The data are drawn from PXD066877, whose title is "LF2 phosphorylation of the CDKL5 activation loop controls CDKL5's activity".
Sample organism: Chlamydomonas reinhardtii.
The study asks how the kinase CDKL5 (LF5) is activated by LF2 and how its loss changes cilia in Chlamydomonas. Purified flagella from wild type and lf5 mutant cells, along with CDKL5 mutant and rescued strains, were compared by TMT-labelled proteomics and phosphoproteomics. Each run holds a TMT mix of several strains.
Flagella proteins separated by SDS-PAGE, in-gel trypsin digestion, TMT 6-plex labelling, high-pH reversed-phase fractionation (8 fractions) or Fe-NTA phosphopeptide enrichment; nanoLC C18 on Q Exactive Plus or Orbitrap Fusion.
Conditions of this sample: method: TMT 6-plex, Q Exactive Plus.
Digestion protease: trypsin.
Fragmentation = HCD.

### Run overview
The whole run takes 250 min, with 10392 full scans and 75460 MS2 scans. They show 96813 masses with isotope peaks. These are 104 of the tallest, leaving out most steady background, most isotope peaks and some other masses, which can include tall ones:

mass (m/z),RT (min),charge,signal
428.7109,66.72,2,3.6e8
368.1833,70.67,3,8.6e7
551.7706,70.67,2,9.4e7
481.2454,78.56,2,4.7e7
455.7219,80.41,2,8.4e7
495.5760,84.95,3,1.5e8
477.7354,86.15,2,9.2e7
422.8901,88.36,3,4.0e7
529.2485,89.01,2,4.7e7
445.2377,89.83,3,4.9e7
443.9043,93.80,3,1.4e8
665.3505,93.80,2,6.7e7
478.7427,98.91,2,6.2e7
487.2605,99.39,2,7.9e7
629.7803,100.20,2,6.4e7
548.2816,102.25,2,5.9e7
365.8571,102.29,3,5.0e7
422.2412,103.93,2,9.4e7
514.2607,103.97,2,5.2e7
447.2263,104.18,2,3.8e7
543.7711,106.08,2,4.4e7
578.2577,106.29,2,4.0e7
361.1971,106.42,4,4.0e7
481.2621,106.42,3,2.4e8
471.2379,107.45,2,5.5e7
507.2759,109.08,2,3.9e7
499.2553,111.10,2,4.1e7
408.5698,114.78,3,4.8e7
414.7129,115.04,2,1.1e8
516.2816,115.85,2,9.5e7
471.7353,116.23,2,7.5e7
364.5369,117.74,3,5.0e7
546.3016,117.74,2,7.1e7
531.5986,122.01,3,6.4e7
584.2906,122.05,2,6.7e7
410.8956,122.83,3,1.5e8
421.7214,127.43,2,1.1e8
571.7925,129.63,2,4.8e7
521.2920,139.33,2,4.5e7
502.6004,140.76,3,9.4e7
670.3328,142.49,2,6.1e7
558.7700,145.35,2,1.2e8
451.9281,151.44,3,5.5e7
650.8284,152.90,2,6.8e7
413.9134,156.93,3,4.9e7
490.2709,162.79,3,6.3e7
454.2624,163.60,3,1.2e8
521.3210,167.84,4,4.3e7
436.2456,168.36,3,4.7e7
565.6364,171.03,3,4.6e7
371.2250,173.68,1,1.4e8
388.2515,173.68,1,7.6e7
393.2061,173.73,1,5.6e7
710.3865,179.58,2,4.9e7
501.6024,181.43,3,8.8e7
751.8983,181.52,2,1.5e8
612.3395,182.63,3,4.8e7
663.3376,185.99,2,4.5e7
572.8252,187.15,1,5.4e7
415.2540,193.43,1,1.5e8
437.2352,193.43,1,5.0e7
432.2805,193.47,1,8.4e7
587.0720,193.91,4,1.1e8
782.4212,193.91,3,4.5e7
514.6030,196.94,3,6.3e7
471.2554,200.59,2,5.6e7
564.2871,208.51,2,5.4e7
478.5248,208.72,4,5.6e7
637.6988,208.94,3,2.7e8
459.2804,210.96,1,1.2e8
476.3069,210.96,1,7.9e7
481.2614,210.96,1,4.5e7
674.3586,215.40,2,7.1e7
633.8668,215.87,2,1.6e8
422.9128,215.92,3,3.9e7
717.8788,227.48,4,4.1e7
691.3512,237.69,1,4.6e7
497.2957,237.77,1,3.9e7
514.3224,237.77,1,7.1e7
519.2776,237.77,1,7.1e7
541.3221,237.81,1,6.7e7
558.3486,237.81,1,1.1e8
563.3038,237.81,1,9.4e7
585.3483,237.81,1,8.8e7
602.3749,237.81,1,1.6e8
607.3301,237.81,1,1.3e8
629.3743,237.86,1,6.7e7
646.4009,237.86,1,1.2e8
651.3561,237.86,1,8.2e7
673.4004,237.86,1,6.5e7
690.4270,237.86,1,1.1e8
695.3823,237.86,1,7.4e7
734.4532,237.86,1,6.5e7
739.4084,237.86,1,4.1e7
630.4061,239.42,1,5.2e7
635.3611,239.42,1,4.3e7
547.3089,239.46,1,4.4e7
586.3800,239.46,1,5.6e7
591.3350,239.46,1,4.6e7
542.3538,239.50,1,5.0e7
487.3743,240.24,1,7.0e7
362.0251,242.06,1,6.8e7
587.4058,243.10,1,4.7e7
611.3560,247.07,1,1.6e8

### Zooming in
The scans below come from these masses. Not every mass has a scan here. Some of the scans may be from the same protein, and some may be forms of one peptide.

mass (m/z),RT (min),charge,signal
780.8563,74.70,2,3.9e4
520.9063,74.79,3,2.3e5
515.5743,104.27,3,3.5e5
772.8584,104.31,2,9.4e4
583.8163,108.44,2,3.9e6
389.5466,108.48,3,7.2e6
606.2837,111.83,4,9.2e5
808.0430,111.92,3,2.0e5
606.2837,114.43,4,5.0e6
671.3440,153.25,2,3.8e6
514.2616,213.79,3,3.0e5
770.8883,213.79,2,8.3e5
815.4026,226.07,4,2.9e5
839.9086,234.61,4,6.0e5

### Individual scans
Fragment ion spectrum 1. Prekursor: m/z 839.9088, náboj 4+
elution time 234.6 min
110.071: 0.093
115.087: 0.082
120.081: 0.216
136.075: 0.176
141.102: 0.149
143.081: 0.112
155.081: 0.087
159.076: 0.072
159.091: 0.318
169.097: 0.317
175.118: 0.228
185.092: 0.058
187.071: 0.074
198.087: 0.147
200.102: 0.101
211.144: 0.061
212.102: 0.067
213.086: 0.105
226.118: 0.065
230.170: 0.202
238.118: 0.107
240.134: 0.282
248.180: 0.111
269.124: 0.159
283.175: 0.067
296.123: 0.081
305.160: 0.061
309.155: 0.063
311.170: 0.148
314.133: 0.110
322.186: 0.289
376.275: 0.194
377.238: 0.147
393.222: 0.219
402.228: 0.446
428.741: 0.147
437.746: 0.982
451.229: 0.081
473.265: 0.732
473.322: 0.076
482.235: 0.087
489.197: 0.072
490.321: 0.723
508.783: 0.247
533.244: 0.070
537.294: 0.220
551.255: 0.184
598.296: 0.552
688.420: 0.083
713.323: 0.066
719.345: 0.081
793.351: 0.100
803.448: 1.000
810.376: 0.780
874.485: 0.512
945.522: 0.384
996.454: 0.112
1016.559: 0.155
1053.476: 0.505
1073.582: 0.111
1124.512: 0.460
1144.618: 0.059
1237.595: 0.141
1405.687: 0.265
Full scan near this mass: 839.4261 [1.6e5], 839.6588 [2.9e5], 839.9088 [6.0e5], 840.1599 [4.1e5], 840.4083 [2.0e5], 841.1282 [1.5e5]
Ion assignments: 115.09 is int. AA-CO, 120.08 is imm F, 141.10 is int. AP-CO, 143.08 is int. AA, 159.08 is int. AS, 159.09 is imm W, 169.10 is int. AP, 175.12 is y1+, 185.09 is int. PD-CO, 187.07 is int. DA, 200.10 is int. AAG, 211.14 is int. LP, 213.09 is int. PD, 226.12 is y3++, 230.17 is tag ion, 240.13 is int. APA, 296.12 is int. PTD-H2O, 305.16 is y2-NH3+, 311.17 is int. APAA, 314.13 is int. PTD, 322.19 is y2+, 377.24 is b1+, 451.23 is y3+, 482.24 is int. PAAAGN, 489.20 is int. PDFE, 490.32 is b2+, 598.30 is y4+, 688.42 is b4+, 713.32 is y5+, 793.35 is y6-NH3+, 803.45 is b5+, 810.38 is y6+, 874.49 is b6+, 945.52 is b7+, 996.45 is y7+, 1016.56 is b8+, 1053.48 is y8+, 1073.58 is b9+, 1124.51 is y9+, 1144.62 is b10+, 1237.60 is y10+, 1405.69 is y12+
Proposed peptide: (tmt)-FLPTDAAAGASAPAAAGNS(ph)PALAGWPDFEFR via the M+1 peak
P(correct): 0.60
Lower-ranked matches: (tmt)-FLPTDAAAGAS(ph)APAAAGNSPALAGWPDFEFR via the M+1 peak (prob. 0.35)

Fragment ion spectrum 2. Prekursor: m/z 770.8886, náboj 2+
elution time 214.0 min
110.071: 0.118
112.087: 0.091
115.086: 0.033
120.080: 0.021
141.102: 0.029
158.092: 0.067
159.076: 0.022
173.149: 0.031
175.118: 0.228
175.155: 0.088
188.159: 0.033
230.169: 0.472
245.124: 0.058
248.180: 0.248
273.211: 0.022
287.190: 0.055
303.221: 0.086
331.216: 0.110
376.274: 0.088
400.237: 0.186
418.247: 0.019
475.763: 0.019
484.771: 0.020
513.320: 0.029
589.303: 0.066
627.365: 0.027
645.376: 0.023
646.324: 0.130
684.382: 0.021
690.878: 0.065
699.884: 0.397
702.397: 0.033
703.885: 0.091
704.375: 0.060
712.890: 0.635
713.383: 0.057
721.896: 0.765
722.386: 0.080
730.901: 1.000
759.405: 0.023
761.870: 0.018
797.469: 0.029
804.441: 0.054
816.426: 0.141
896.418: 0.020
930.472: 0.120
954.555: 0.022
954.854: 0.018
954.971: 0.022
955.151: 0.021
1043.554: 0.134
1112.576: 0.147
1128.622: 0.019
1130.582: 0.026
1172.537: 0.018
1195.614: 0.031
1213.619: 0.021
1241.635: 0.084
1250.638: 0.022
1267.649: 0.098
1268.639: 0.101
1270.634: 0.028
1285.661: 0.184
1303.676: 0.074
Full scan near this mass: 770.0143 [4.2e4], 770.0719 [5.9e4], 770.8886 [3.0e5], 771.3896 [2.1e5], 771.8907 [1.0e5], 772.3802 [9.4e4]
Ion assignments: 112.09 is imm R-NH3, 158.09 is y1-NH3+, 175.12 is y1+, 230.17 is tag ion, 245.12 is y2-NH3+, 303.22 is a1+, 331.22 is b1+, 400.24 is b2-H3PO4+, 513.32 is b3-H3PO4+, 589.30 is y7+, 627.37 is b4-H3PO4+, 646.32 is y8+, 684.38 is b5-H3PO4+, 721.90 is prec-H3PO4++, 759.41 is y9+, 797.47 is b6-H3PO4+, 816.43 is y10+, 930.47 is y11+, 1043.55 is y12+, 1112.58 is y13-H3PO4+
Proposed peptide: (tmt)-TS(ph)LNGLGGGAAASR
P(correct): 0.99

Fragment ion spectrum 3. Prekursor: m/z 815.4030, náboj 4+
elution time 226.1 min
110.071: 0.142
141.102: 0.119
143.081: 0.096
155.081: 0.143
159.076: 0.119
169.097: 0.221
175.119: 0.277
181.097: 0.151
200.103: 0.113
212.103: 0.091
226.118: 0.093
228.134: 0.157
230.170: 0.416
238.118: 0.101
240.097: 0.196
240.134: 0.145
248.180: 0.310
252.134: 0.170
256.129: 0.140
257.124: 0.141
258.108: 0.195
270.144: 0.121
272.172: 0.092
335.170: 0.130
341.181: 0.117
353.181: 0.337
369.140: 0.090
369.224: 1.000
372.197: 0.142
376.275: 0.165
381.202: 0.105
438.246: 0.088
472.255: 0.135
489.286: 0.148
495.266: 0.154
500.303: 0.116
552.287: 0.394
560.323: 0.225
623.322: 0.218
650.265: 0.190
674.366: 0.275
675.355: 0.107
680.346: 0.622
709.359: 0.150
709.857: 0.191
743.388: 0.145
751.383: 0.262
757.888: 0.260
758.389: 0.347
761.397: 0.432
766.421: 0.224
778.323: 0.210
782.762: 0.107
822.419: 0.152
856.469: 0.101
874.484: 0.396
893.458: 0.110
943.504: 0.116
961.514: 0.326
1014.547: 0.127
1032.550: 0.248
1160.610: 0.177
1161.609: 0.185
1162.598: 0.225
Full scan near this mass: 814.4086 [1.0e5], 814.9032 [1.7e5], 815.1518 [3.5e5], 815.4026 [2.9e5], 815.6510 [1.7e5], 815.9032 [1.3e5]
Ion assignments: 143.08 is int. AA, 155.08 is int. PG, 159.08 is int. SA, 175.12 is y1+, 200.10 is int. AQ, 226.12 is int. QP, 228.13 is int. VQ, 230.17 is tag ion, 238.12 is int. PGT-H2O, 240.10 is int. QE-H2O, 252.13 is int. PPG, 256.13 is int. PGT, 257.12 is int. QQ, 258.11 is int. QE, 270.14 is int. PTA, 272.17 is y2+, 341.18 is int. PTAA, 353.18 is int. PPGT, 369.22 is y3+, 438.25 is y4-H3PO4+, 489.29 is b3+, 495.27 is y5-H3PO4+, 552.29 is y6-H3PO4+, 560.32 is b4+, 623.32 is y7-H3PO4+, 650.27 is y6+, 674.37 is b5+, 680.35 is y8-H3PO4+, 709.36 is y17-H3PO4++, 709.86 is y17-H3PO4++ isotope, 743.39 is b6-H2O+, 751.38 is y9-H3PO4+, 757.89 is y18-H3PO4++, 758.39 is y18-H3PO4++ isotope, 761.40 is b6+, 778.32 is y8+, 822.42 is y10-H3PO4+, 856.47 is b7-H2O+, 874.48 is b7+, 893.46 is y11-H3PO4+, 943.50 is b8-H2O+, 961.51 is b8+, 1014.55 is b9-H2O+, 1032.55 is b9+, 1160.61 is b10+, 1161.61 is b10+ isotope, 1162.60 is y14-H3PO4+
Proposed peptide: (tmt)-TSAANSLSAQQEVQPPGTPTAAAAGAGGS(ph)PPR via the M+2 peak
P(correct): 0.98

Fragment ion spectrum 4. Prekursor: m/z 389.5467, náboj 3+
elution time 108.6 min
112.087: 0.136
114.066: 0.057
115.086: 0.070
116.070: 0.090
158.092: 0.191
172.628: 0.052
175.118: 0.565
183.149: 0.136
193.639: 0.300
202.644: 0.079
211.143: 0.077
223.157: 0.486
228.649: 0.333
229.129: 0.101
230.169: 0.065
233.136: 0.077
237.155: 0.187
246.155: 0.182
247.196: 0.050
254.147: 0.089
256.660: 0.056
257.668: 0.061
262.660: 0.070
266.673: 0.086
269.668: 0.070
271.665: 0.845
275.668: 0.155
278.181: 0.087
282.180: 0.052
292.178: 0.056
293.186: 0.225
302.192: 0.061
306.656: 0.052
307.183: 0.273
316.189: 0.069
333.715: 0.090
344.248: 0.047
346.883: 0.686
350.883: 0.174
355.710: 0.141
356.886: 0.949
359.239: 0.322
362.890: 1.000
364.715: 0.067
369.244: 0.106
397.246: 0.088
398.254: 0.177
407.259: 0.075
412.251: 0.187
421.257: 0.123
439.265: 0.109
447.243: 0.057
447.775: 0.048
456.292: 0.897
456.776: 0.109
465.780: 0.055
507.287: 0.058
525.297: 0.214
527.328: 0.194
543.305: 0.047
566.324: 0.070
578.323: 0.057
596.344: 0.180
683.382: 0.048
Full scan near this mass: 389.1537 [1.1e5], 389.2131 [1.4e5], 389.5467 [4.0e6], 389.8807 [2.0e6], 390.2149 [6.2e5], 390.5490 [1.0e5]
Ion assignments: 112.09 is imm R-NH3, 158.09 is y1-NH3+, 175.12 is y1+, 183.15 is int. PL-CO, 193.64 is b1++, 211.14 is int. PL, 228.65 is y4++, 229.13 is y2-NH3+, 230.17 is tag ion, 237.16 is b2++, 246.16 is y2+, 271.67 is b3-H3PO4++, 282.18 is int. APL, 307.18 is b4-H3PO4++, 355.71 is b5-H3PO4++, 356.89 is prec-H3PO4+++, 359.24 is y3+, 412.25 is b6-H3PO4++, 439.27 is y4-NH3+, 447.78 is b7-H3PO4++, 456.29 is y4+, 527.33 is y5+, 596.34 is y6-H3PO4+, 683.38 is y7-H3PO4+
Proposed peptide: (tmt)-RSS(ph)APLAR
P(correct): 0.95

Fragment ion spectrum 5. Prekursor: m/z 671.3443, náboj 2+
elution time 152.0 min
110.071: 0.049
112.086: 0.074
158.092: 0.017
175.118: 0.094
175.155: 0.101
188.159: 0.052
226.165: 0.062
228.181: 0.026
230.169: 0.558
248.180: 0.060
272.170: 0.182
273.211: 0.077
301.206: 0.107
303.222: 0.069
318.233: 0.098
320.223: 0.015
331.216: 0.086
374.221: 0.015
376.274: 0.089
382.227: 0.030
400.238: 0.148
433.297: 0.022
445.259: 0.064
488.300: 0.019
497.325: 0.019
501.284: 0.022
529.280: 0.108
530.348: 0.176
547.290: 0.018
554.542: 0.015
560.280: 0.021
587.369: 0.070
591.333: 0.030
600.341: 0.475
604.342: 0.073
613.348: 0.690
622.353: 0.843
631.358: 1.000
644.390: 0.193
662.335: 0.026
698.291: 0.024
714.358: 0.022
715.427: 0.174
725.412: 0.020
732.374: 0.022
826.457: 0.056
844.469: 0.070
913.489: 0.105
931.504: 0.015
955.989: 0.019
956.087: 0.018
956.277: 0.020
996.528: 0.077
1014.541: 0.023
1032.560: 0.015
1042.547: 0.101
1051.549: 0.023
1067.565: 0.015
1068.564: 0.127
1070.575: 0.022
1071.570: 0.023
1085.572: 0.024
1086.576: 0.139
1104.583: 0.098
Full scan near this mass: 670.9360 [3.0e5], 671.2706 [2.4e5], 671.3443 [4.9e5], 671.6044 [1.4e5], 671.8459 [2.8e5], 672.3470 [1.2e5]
Ion assignments: 230.17 is tag ion, 303.22 is a1+, 331.22 is b1+, 376.27 is y1+, 400.24 is b2-H3PO4+, 433.30 is y2+, 529.28 is b3-H3PO4+, 530.35 is y3+, 587.37 is y4+, 622.35 is prec-H3PO4++, 644.39 is y5+, 662.34 is prec-H2O++, 698.29 is b4+, 714.36 is b6-H3PO4+, 715.43 is y6+, 826.46 is y7-H2O+, 844.47 is y7+, 913.49 is y8-H3PO4+
Proposed peptide: (tmt)-TS(ph)EAGGPGK(tmt)
P(correct): 0.98

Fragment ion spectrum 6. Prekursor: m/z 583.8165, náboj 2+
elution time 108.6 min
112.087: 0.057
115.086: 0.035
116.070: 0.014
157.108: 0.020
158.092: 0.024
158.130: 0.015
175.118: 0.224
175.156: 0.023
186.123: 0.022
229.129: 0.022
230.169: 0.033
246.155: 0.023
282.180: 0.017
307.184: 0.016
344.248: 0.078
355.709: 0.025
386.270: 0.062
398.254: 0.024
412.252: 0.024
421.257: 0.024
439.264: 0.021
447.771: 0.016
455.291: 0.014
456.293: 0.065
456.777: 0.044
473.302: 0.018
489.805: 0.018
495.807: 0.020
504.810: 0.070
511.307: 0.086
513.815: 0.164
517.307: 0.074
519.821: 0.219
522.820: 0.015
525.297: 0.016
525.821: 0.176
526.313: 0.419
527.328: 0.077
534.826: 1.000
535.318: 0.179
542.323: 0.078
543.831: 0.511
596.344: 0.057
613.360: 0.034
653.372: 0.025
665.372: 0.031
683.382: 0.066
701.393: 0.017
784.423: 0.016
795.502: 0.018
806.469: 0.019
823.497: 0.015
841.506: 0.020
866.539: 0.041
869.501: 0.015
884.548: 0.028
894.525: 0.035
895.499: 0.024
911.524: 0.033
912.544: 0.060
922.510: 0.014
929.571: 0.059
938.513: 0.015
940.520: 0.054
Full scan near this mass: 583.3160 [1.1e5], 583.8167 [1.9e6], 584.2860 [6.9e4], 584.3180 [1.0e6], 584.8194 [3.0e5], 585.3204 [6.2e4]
The same neutral mass as scan 4, in a different charge state and at about the same time. The peaks in common include that scan's y1+, y2+, y4+ and y5+.
Ion assignments: 112.09 is imm R-NH3, 157.11 is y1-H2O+, 158.09 is y1-NH3+, 175.12 is y1+, 229.13 is y2-NH3+, 230.17 is tag ion, 246.16 is y2+, 282.18 is int. APL, 307.18 is b4-H3PO4++, 355.71 is b5-H3PO4++, 386.27 is b1+, 412.25 is b6-H3PO4++, 439.26 is y4-NH3+, 447.77 is b7-H3PO4++, 455.29 is b2-H2O+, 456.29 is y4+, 473.30 is b2+, 527.33 is y5+, 534.83 is prec-H3PO4++, 542.32 is b3-H3PO4+, 596.34 is y6-H3PO4+, 613.36 is b4-H3PO4+, 683.38 is y7-H3PO4+, 823.50 is b6-H3PO4+, 894.53 is b7-H3PO4+
Proposed peptide: (tmt)-RSS(ph)APLAR
P(correct): 0.95

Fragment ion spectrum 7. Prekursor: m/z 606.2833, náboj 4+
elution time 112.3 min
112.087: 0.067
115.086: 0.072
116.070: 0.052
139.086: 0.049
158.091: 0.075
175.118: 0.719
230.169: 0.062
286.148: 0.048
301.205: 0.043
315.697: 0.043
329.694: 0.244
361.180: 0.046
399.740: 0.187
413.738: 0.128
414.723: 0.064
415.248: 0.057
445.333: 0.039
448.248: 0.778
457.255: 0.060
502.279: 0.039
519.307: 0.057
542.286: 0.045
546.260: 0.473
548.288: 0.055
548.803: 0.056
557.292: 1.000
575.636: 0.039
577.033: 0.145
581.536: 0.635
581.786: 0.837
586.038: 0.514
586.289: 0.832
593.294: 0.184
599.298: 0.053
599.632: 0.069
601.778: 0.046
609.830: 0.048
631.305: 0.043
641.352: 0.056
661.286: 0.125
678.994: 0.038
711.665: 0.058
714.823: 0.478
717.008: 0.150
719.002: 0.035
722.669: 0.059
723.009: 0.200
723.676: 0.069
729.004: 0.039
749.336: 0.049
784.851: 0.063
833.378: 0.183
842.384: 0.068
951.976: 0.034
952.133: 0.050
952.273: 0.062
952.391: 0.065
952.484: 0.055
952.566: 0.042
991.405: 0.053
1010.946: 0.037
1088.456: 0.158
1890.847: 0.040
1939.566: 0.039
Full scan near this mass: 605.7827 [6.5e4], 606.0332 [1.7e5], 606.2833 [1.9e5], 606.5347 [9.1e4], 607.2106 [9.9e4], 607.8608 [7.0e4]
Ion assignments: 112.09 is imm R-NH3, 158.09 is y1-NH3+, 175.12 is y1+, 230.17 is tag ion, 301.21 is b1+, 329.69 is b4++, 361.18 is y3+, 413.74 is b6++, 415.25 is b2+, 448.25 is b7-H3PO4++, 502.28 is b3+, 546.26 is y6+, 581.54 is prec-H3PO4++++, 581.79 is prec-H3PO4++++ isotope, 601.78 is prec-NH3++++, 641.35 is b4-NH3+, 661.29 is y7+, 714.82 is y15++, 749.34 is y16-H3PO4++, 784.85 is y17-H3PO4++, 833.38 is y18-H3PO4++, 991.41 is y11+, 1088.46 is y12+
Proposed peptide: (tmt)-ANSRPAS(ph)PSRPSGGEDGGAADR via the M+1 peak
P(correct): 0.99

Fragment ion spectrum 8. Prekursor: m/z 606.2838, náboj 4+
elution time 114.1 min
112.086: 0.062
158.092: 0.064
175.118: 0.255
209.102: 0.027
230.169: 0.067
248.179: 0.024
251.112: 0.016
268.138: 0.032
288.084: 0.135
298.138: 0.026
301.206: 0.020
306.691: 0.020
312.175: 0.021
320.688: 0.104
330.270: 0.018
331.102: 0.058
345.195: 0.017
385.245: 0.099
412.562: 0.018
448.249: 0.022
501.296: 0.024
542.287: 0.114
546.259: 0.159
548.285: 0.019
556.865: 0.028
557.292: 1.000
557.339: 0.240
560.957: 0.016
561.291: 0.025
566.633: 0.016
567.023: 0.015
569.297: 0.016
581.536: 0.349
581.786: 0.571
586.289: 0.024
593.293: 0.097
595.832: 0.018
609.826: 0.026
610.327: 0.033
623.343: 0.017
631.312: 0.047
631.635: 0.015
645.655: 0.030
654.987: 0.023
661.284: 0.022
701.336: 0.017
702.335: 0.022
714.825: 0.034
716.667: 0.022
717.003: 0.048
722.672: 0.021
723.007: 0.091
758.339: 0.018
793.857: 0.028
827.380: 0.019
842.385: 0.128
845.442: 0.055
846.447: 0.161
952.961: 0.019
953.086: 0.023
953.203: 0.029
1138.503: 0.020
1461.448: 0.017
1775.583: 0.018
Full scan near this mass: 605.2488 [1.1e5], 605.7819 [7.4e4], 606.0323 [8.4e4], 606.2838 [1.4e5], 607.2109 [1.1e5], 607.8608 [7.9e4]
Ion assignments: 112.09 is imm R-NH3, 158.09 is y1-NH3+, 175.12 is y1+, 230.17 is tag ion, 301.21 is b1+, 320.69 is b4-H3PO4++, 448.25 is b7-H3PO4++, 546.26 is y6+, 581.54 is prec-H3PO4++++, 581.79 is prec-H3PO4++++ isotope, 661.28 is y7+, 714.83 is y15++, 758.34 is y16++, 793.86 is y17++, 842.39 is y18++
Proposed peptide: (tmt)-ANS(ph)RPASPSRPSGGEDGGAADR via the M+1 peak
P(correct): 0.90

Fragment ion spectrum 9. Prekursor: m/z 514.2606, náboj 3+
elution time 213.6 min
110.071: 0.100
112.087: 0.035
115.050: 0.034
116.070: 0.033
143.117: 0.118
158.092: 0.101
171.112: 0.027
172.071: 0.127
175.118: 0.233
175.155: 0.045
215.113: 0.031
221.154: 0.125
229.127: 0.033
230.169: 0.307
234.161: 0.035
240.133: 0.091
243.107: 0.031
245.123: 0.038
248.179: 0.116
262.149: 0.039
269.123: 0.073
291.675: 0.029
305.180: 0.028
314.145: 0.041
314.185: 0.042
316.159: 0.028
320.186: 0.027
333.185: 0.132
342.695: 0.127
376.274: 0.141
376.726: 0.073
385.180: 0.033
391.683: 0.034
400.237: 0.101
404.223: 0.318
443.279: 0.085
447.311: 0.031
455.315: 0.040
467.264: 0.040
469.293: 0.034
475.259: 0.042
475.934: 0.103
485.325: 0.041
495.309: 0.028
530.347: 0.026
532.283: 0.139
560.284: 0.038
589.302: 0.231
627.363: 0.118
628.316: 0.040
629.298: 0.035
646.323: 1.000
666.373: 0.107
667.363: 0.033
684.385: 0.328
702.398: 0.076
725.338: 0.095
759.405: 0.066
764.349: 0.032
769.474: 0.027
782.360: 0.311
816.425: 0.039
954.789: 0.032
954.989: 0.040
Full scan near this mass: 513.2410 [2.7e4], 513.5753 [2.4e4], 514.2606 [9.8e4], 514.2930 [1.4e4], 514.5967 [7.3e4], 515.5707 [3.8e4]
Same neutral mass as scan 2, at another charge and at about the same time. The peaks in common include that scan's y1+, y7+, y8+, y9+ and y10+.
Ion assignments: 112.09 is imm R-NH3, 115.05 is int. GG, 143.12 is int. GL-CO, 158.09 is y1-NH3+, 171.11 is int. GL, 172.07 is int. NG, 175.12 is y1+, 229.13 is y5-H2O++, 230.17 is tag ion, 243.11 is int. GGGA, 245.12 is y2-NH3+, 262.15 is y2+, 316.16 is y3-NH3+, 333.19 is y3+, 400.24 is b2-H3PO4+, 404.22 is y4+, 475.26 is y5+, 532.28 is y6+, 589.30 is y7+, 627.36 is b4-H3PO4+, 628.32 is y8-H2O+, 629.30 is y8-NH3+, 646.32 is y8+, 684.39 is b5-H3PO4+, 725.34 is b4+, 759.41 is y9+, 764.35 is b5-H2O+, 782.36 is b5+, 816.43 is y10+
Proposed peptide: (tmt)-TS(ph)LNGLGGGAAASR
P(correct): 0.70
Lower-ranked matches: (tmt)-T(ph)SLNGLGGGAAASR (prob. 0.25)

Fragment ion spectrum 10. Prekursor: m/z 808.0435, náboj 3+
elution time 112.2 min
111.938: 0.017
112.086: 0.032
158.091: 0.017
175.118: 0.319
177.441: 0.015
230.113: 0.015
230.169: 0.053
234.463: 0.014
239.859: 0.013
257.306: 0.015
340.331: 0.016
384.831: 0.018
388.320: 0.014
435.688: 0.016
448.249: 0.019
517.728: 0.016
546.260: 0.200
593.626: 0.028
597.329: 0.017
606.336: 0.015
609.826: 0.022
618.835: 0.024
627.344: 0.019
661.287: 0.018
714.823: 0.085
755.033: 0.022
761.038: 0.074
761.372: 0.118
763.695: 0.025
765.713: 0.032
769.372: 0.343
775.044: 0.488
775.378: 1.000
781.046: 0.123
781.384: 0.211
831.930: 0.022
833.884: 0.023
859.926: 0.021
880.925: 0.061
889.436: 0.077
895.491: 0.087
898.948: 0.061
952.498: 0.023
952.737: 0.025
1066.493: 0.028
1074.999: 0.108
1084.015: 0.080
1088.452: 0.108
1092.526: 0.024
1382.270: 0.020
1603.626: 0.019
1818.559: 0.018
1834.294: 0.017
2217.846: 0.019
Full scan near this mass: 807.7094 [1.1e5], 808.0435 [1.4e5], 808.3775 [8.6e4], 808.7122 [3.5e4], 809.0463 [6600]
Ion assignments: 112.09 is imm R-NH3, 158.09 is y1-NH3+, 175.12 is y1+, 230.17 is tag ion, 448.25 is b7-H3PO4++, 546.26 is y6+, 661.29 is y7+, 714.82 is y15++, 775.04 is prec-H3PO4+++, 775.38 is prec-H3PO4+++ isotope, 831.93 is b15-H3PO4++, 889.44 is b16-H3PO4++, 895.49 is b7-H3PO4+, 1066.49 is b20++, 1075.00 is b21-H3PO4++, 1088.45 is y12+
Proposed peptide: (tmt)-ANSRPAS(ph)PSRPSGGEDGGAADR via the M+1 peak
P(correct): 0.80
Lower-ranked matches: (tmt)-ANS(ph)RPASPSRPSGGEDGGAADR via the M+1 peak (prob. 0.10)

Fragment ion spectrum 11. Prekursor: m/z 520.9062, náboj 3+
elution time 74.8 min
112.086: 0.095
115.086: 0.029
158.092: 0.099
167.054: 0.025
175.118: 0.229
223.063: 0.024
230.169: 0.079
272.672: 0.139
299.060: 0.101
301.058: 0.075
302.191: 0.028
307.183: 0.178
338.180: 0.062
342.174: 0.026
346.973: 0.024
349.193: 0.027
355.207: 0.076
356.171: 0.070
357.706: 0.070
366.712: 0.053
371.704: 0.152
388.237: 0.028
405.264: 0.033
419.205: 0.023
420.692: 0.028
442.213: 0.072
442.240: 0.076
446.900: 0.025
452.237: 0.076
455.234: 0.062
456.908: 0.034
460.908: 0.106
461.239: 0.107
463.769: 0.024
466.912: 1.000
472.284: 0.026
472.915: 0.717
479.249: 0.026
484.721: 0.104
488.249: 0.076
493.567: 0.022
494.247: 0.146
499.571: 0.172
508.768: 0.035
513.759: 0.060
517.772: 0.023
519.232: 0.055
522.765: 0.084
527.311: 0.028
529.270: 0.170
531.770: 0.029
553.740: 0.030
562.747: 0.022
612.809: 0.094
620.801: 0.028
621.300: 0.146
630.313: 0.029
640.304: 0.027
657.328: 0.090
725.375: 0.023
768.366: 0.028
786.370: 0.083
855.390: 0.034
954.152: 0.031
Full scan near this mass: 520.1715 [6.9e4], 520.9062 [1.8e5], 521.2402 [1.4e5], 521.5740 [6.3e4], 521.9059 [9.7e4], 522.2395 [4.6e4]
Ion assignments: 112.09 is imm R-NH3, 158.09 is y1-NH3+, 175.12 is y1+, 230.17 is tag ion, 272.67 is b3++, 307.18 is b4-H3PO4++, 355.21 is y3-CH4SO+, 356.17 is b4++, 371.70 is b5-H3PO4++, 388.24 is b2+, 419.21 is y3+, 420.69 is b5++, 442.24 is y4-CH4SO+, 479.25 is b7-H3PO4++, 484.72 is b6++, 488.25 is prec-H3PO4+++, 499.57 is prec-CH4SO+++, 519.23 is b7-H2O++, 522.77 is b8-H3PO4++, 527.31 is b3-NH3+, 529.27 is y5-CH4SO+, 562.75 is b8-H2O++, 657.33 is y6-CH4SO+, 786.37 is y7-CH4SO+
Proposed peptide: (tmt)-GTRS(ph)EQSSPM(ox)R
P(correct): 0.99

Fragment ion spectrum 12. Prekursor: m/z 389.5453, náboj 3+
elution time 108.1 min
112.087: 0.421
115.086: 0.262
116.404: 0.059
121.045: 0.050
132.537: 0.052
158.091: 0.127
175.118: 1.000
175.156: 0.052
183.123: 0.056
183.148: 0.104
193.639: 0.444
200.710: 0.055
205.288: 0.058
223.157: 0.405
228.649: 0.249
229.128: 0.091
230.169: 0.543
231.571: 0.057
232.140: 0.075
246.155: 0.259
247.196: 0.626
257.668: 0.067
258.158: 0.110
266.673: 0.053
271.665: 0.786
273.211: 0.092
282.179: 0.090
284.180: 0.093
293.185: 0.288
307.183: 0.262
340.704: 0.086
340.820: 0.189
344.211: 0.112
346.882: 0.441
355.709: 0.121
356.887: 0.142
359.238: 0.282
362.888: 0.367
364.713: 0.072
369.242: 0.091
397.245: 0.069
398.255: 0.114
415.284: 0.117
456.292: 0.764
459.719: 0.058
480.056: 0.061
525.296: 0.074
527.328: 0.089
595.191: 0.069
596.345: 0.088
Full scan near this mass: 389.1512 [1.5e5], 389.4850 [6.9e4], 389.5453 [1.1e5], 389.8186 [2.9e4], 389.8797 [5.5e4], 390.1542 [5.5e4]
Same precursor as scan 4. Shared peaks include scan 4's b1++, y1+, y2+, y3+, y4+, y4++ and y5+.
Ion assignments: 112.09 is imm R-NH3, 158.09 is y1-NH3+, 175.12 is y1+, 193.64 is b1++, 228.65 is y4++, 229.13 is y2-NH3+, 230.17 is tag ion, 246.16 is y2+, 271.67 is b3-H3PO4++, 282.18 is int. APL, 307.18 is b4-H3PO4++, 355.71 is b5-H3PO4++, 356.89 is prec-H3PO4+++, 359.24 is y3+, 456.29 is y4+, 527.33 is y5+, 596.35 is y6-H3PO4+
Proposed peptide: (tmt)-RSS(ph)APLAR
P(correct): 0.80
Lower-ranked matches: (tmt)-RS(ph)SAPLAR (prob. 0.15)

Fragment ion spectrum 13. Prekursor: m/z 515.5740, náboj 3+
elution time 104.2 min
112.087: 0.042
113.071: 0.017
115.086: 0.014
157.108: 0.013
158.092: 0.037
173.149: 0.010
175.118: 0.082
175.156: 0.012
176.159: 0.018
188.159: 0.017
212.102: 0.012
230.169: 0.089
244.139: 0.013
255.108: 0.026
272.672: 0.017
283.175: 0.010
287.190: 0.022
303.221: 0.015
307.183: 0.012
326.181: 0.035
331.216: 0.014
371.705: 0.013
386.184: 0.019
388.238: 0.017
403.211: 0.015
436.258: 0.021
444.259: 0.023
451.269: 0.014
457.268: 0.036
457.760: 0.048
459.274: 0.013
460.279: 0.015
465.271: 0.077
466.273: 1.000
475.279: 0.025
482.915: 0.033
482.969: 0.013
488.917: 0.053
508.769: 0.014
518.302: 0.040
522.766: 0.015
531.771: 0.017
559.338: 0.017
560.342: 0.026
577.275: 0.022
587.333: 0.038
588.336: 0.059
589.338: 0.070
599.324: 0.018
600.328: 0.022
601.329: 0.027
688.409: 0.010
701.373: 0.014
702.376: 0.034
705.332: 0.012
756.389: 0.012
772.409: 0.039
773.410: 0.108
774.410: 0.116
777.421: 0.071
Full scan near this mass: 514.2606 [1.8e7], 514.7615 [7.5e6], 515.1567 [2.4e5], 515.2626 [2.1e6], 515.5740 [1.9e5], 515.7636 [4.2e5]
Against scan 11, this peptide measures about 16.00 Da lighter. Shared peaks include that scan's b2+, b3++ and y1+. Shifted by that mass: that scan's y3+ to 403.21.
Ion assignments: 112.09 is imm R-NH3, 157.11 is y1-H2O+, 158.09 is y1-NH3+, 175.12 is y1+, 230.17 is tag ion, 272.67 is b3++, 287.19 is b1+, 307.18 is b4-H3PO4++, 371.71 is b5-H3PO4++, 386.18 is y3-NH3+, 388.24 is b2+, 403.21 is y3+, 482.92 is prec-H3PO4+++, 522.77 is b8-H3PO4++, 577.28 is y5+, 705.33 is y6+
Proposed peptide: (tmt)-GTRS(ph)EQSSPMR
P(correct): 0.90

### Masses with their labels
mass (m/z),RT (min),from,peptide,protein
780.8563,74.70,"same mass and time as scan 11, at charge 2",(tmt)-GTRS(ph)EQSSPM(ox)R,Uncharacterized protein (A0A2K3DUU5)
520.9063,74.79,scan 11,(tmt)-GTRS(ph)EQSSPM(ox)R,Uncharacterized protein (A0A2K3DUU5)
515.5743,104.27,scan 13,(tmt)-GTRS(ph)EQSSPMR,Uncharacterized protein (A0A2K3DUU5)
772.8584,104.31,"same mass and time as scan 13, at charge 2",(tmt)-GTRS(ph)EQSSPMR,Uncharacterized protein (A0A2K3DUU5)
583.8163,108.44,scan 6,(tmt)-RSS(ph)APLAR,Uncharacterized protein (A0A2K3DUU5)
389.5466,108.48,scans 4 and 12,(tmt)-RSS(ph)APLAR,Uncharacterized protein (A0A2K3DUU5)
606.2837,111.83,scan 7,(tmt)-ANSRPAS(ph)PSRPSGGEDGGAADR via the M+1 peak,Uncharacterized protein (A0A2K3DUU5)
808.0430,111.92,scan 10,(tmt)-ANSRPAS(ph)PSRPSGGEDGGAADR via the M+1 peak (site uncertain),Uncharacterized protein (A0A2K3DUU5)
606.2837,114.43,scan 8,(tmt)-ANS(ph)RPASPSRPSGGEDGGAADR via the M+1 peak,Uncharacterized protein (A0A2K3DUU5)
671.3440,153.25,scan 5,(tmt)-TS(ph)EAGGPGK(tmt),Uncharacterized protein (A0A2K3DUU5)
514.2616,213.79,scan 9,(tmt)-TS(ph)LNGLGGGAAASR (site uncertain),Uncharacterized protein (A0A2K3DUU5)
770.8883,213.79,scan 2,(tmt)-TS(ph)LNGLGGGAAASR,Uncharacterized protein (A0A2K3DUU5)
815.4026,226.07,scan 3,(tmt)-TSAANSLSAQQEVQPPGTPTAAAAGAGGS(ph)PPR via the M+2 peak,Uncharacterized protein (A0A2K3DUU5)
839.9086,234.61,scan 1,(tmt)-FLPTDAAAGASAPAAAGNS(ph)PALAGWPDFEFR via the M+1 peak (site uncertain),Uncharacterized protein (A0A2K3DUU5)

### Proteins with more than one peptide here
- Scans 1, 2, 3, 4, 5, 6, 7, 8, 9, 10, 11, 12 and 13: 7 peptides of Uncharacterized protein (CHLRE_04g228550v5, A0A2K3DUU5). These scans cover residues 2469-2500, 2840-2850, 2870-2883, 2908-2938, 3422-3443 and 3637-3653 of its 3679 residues.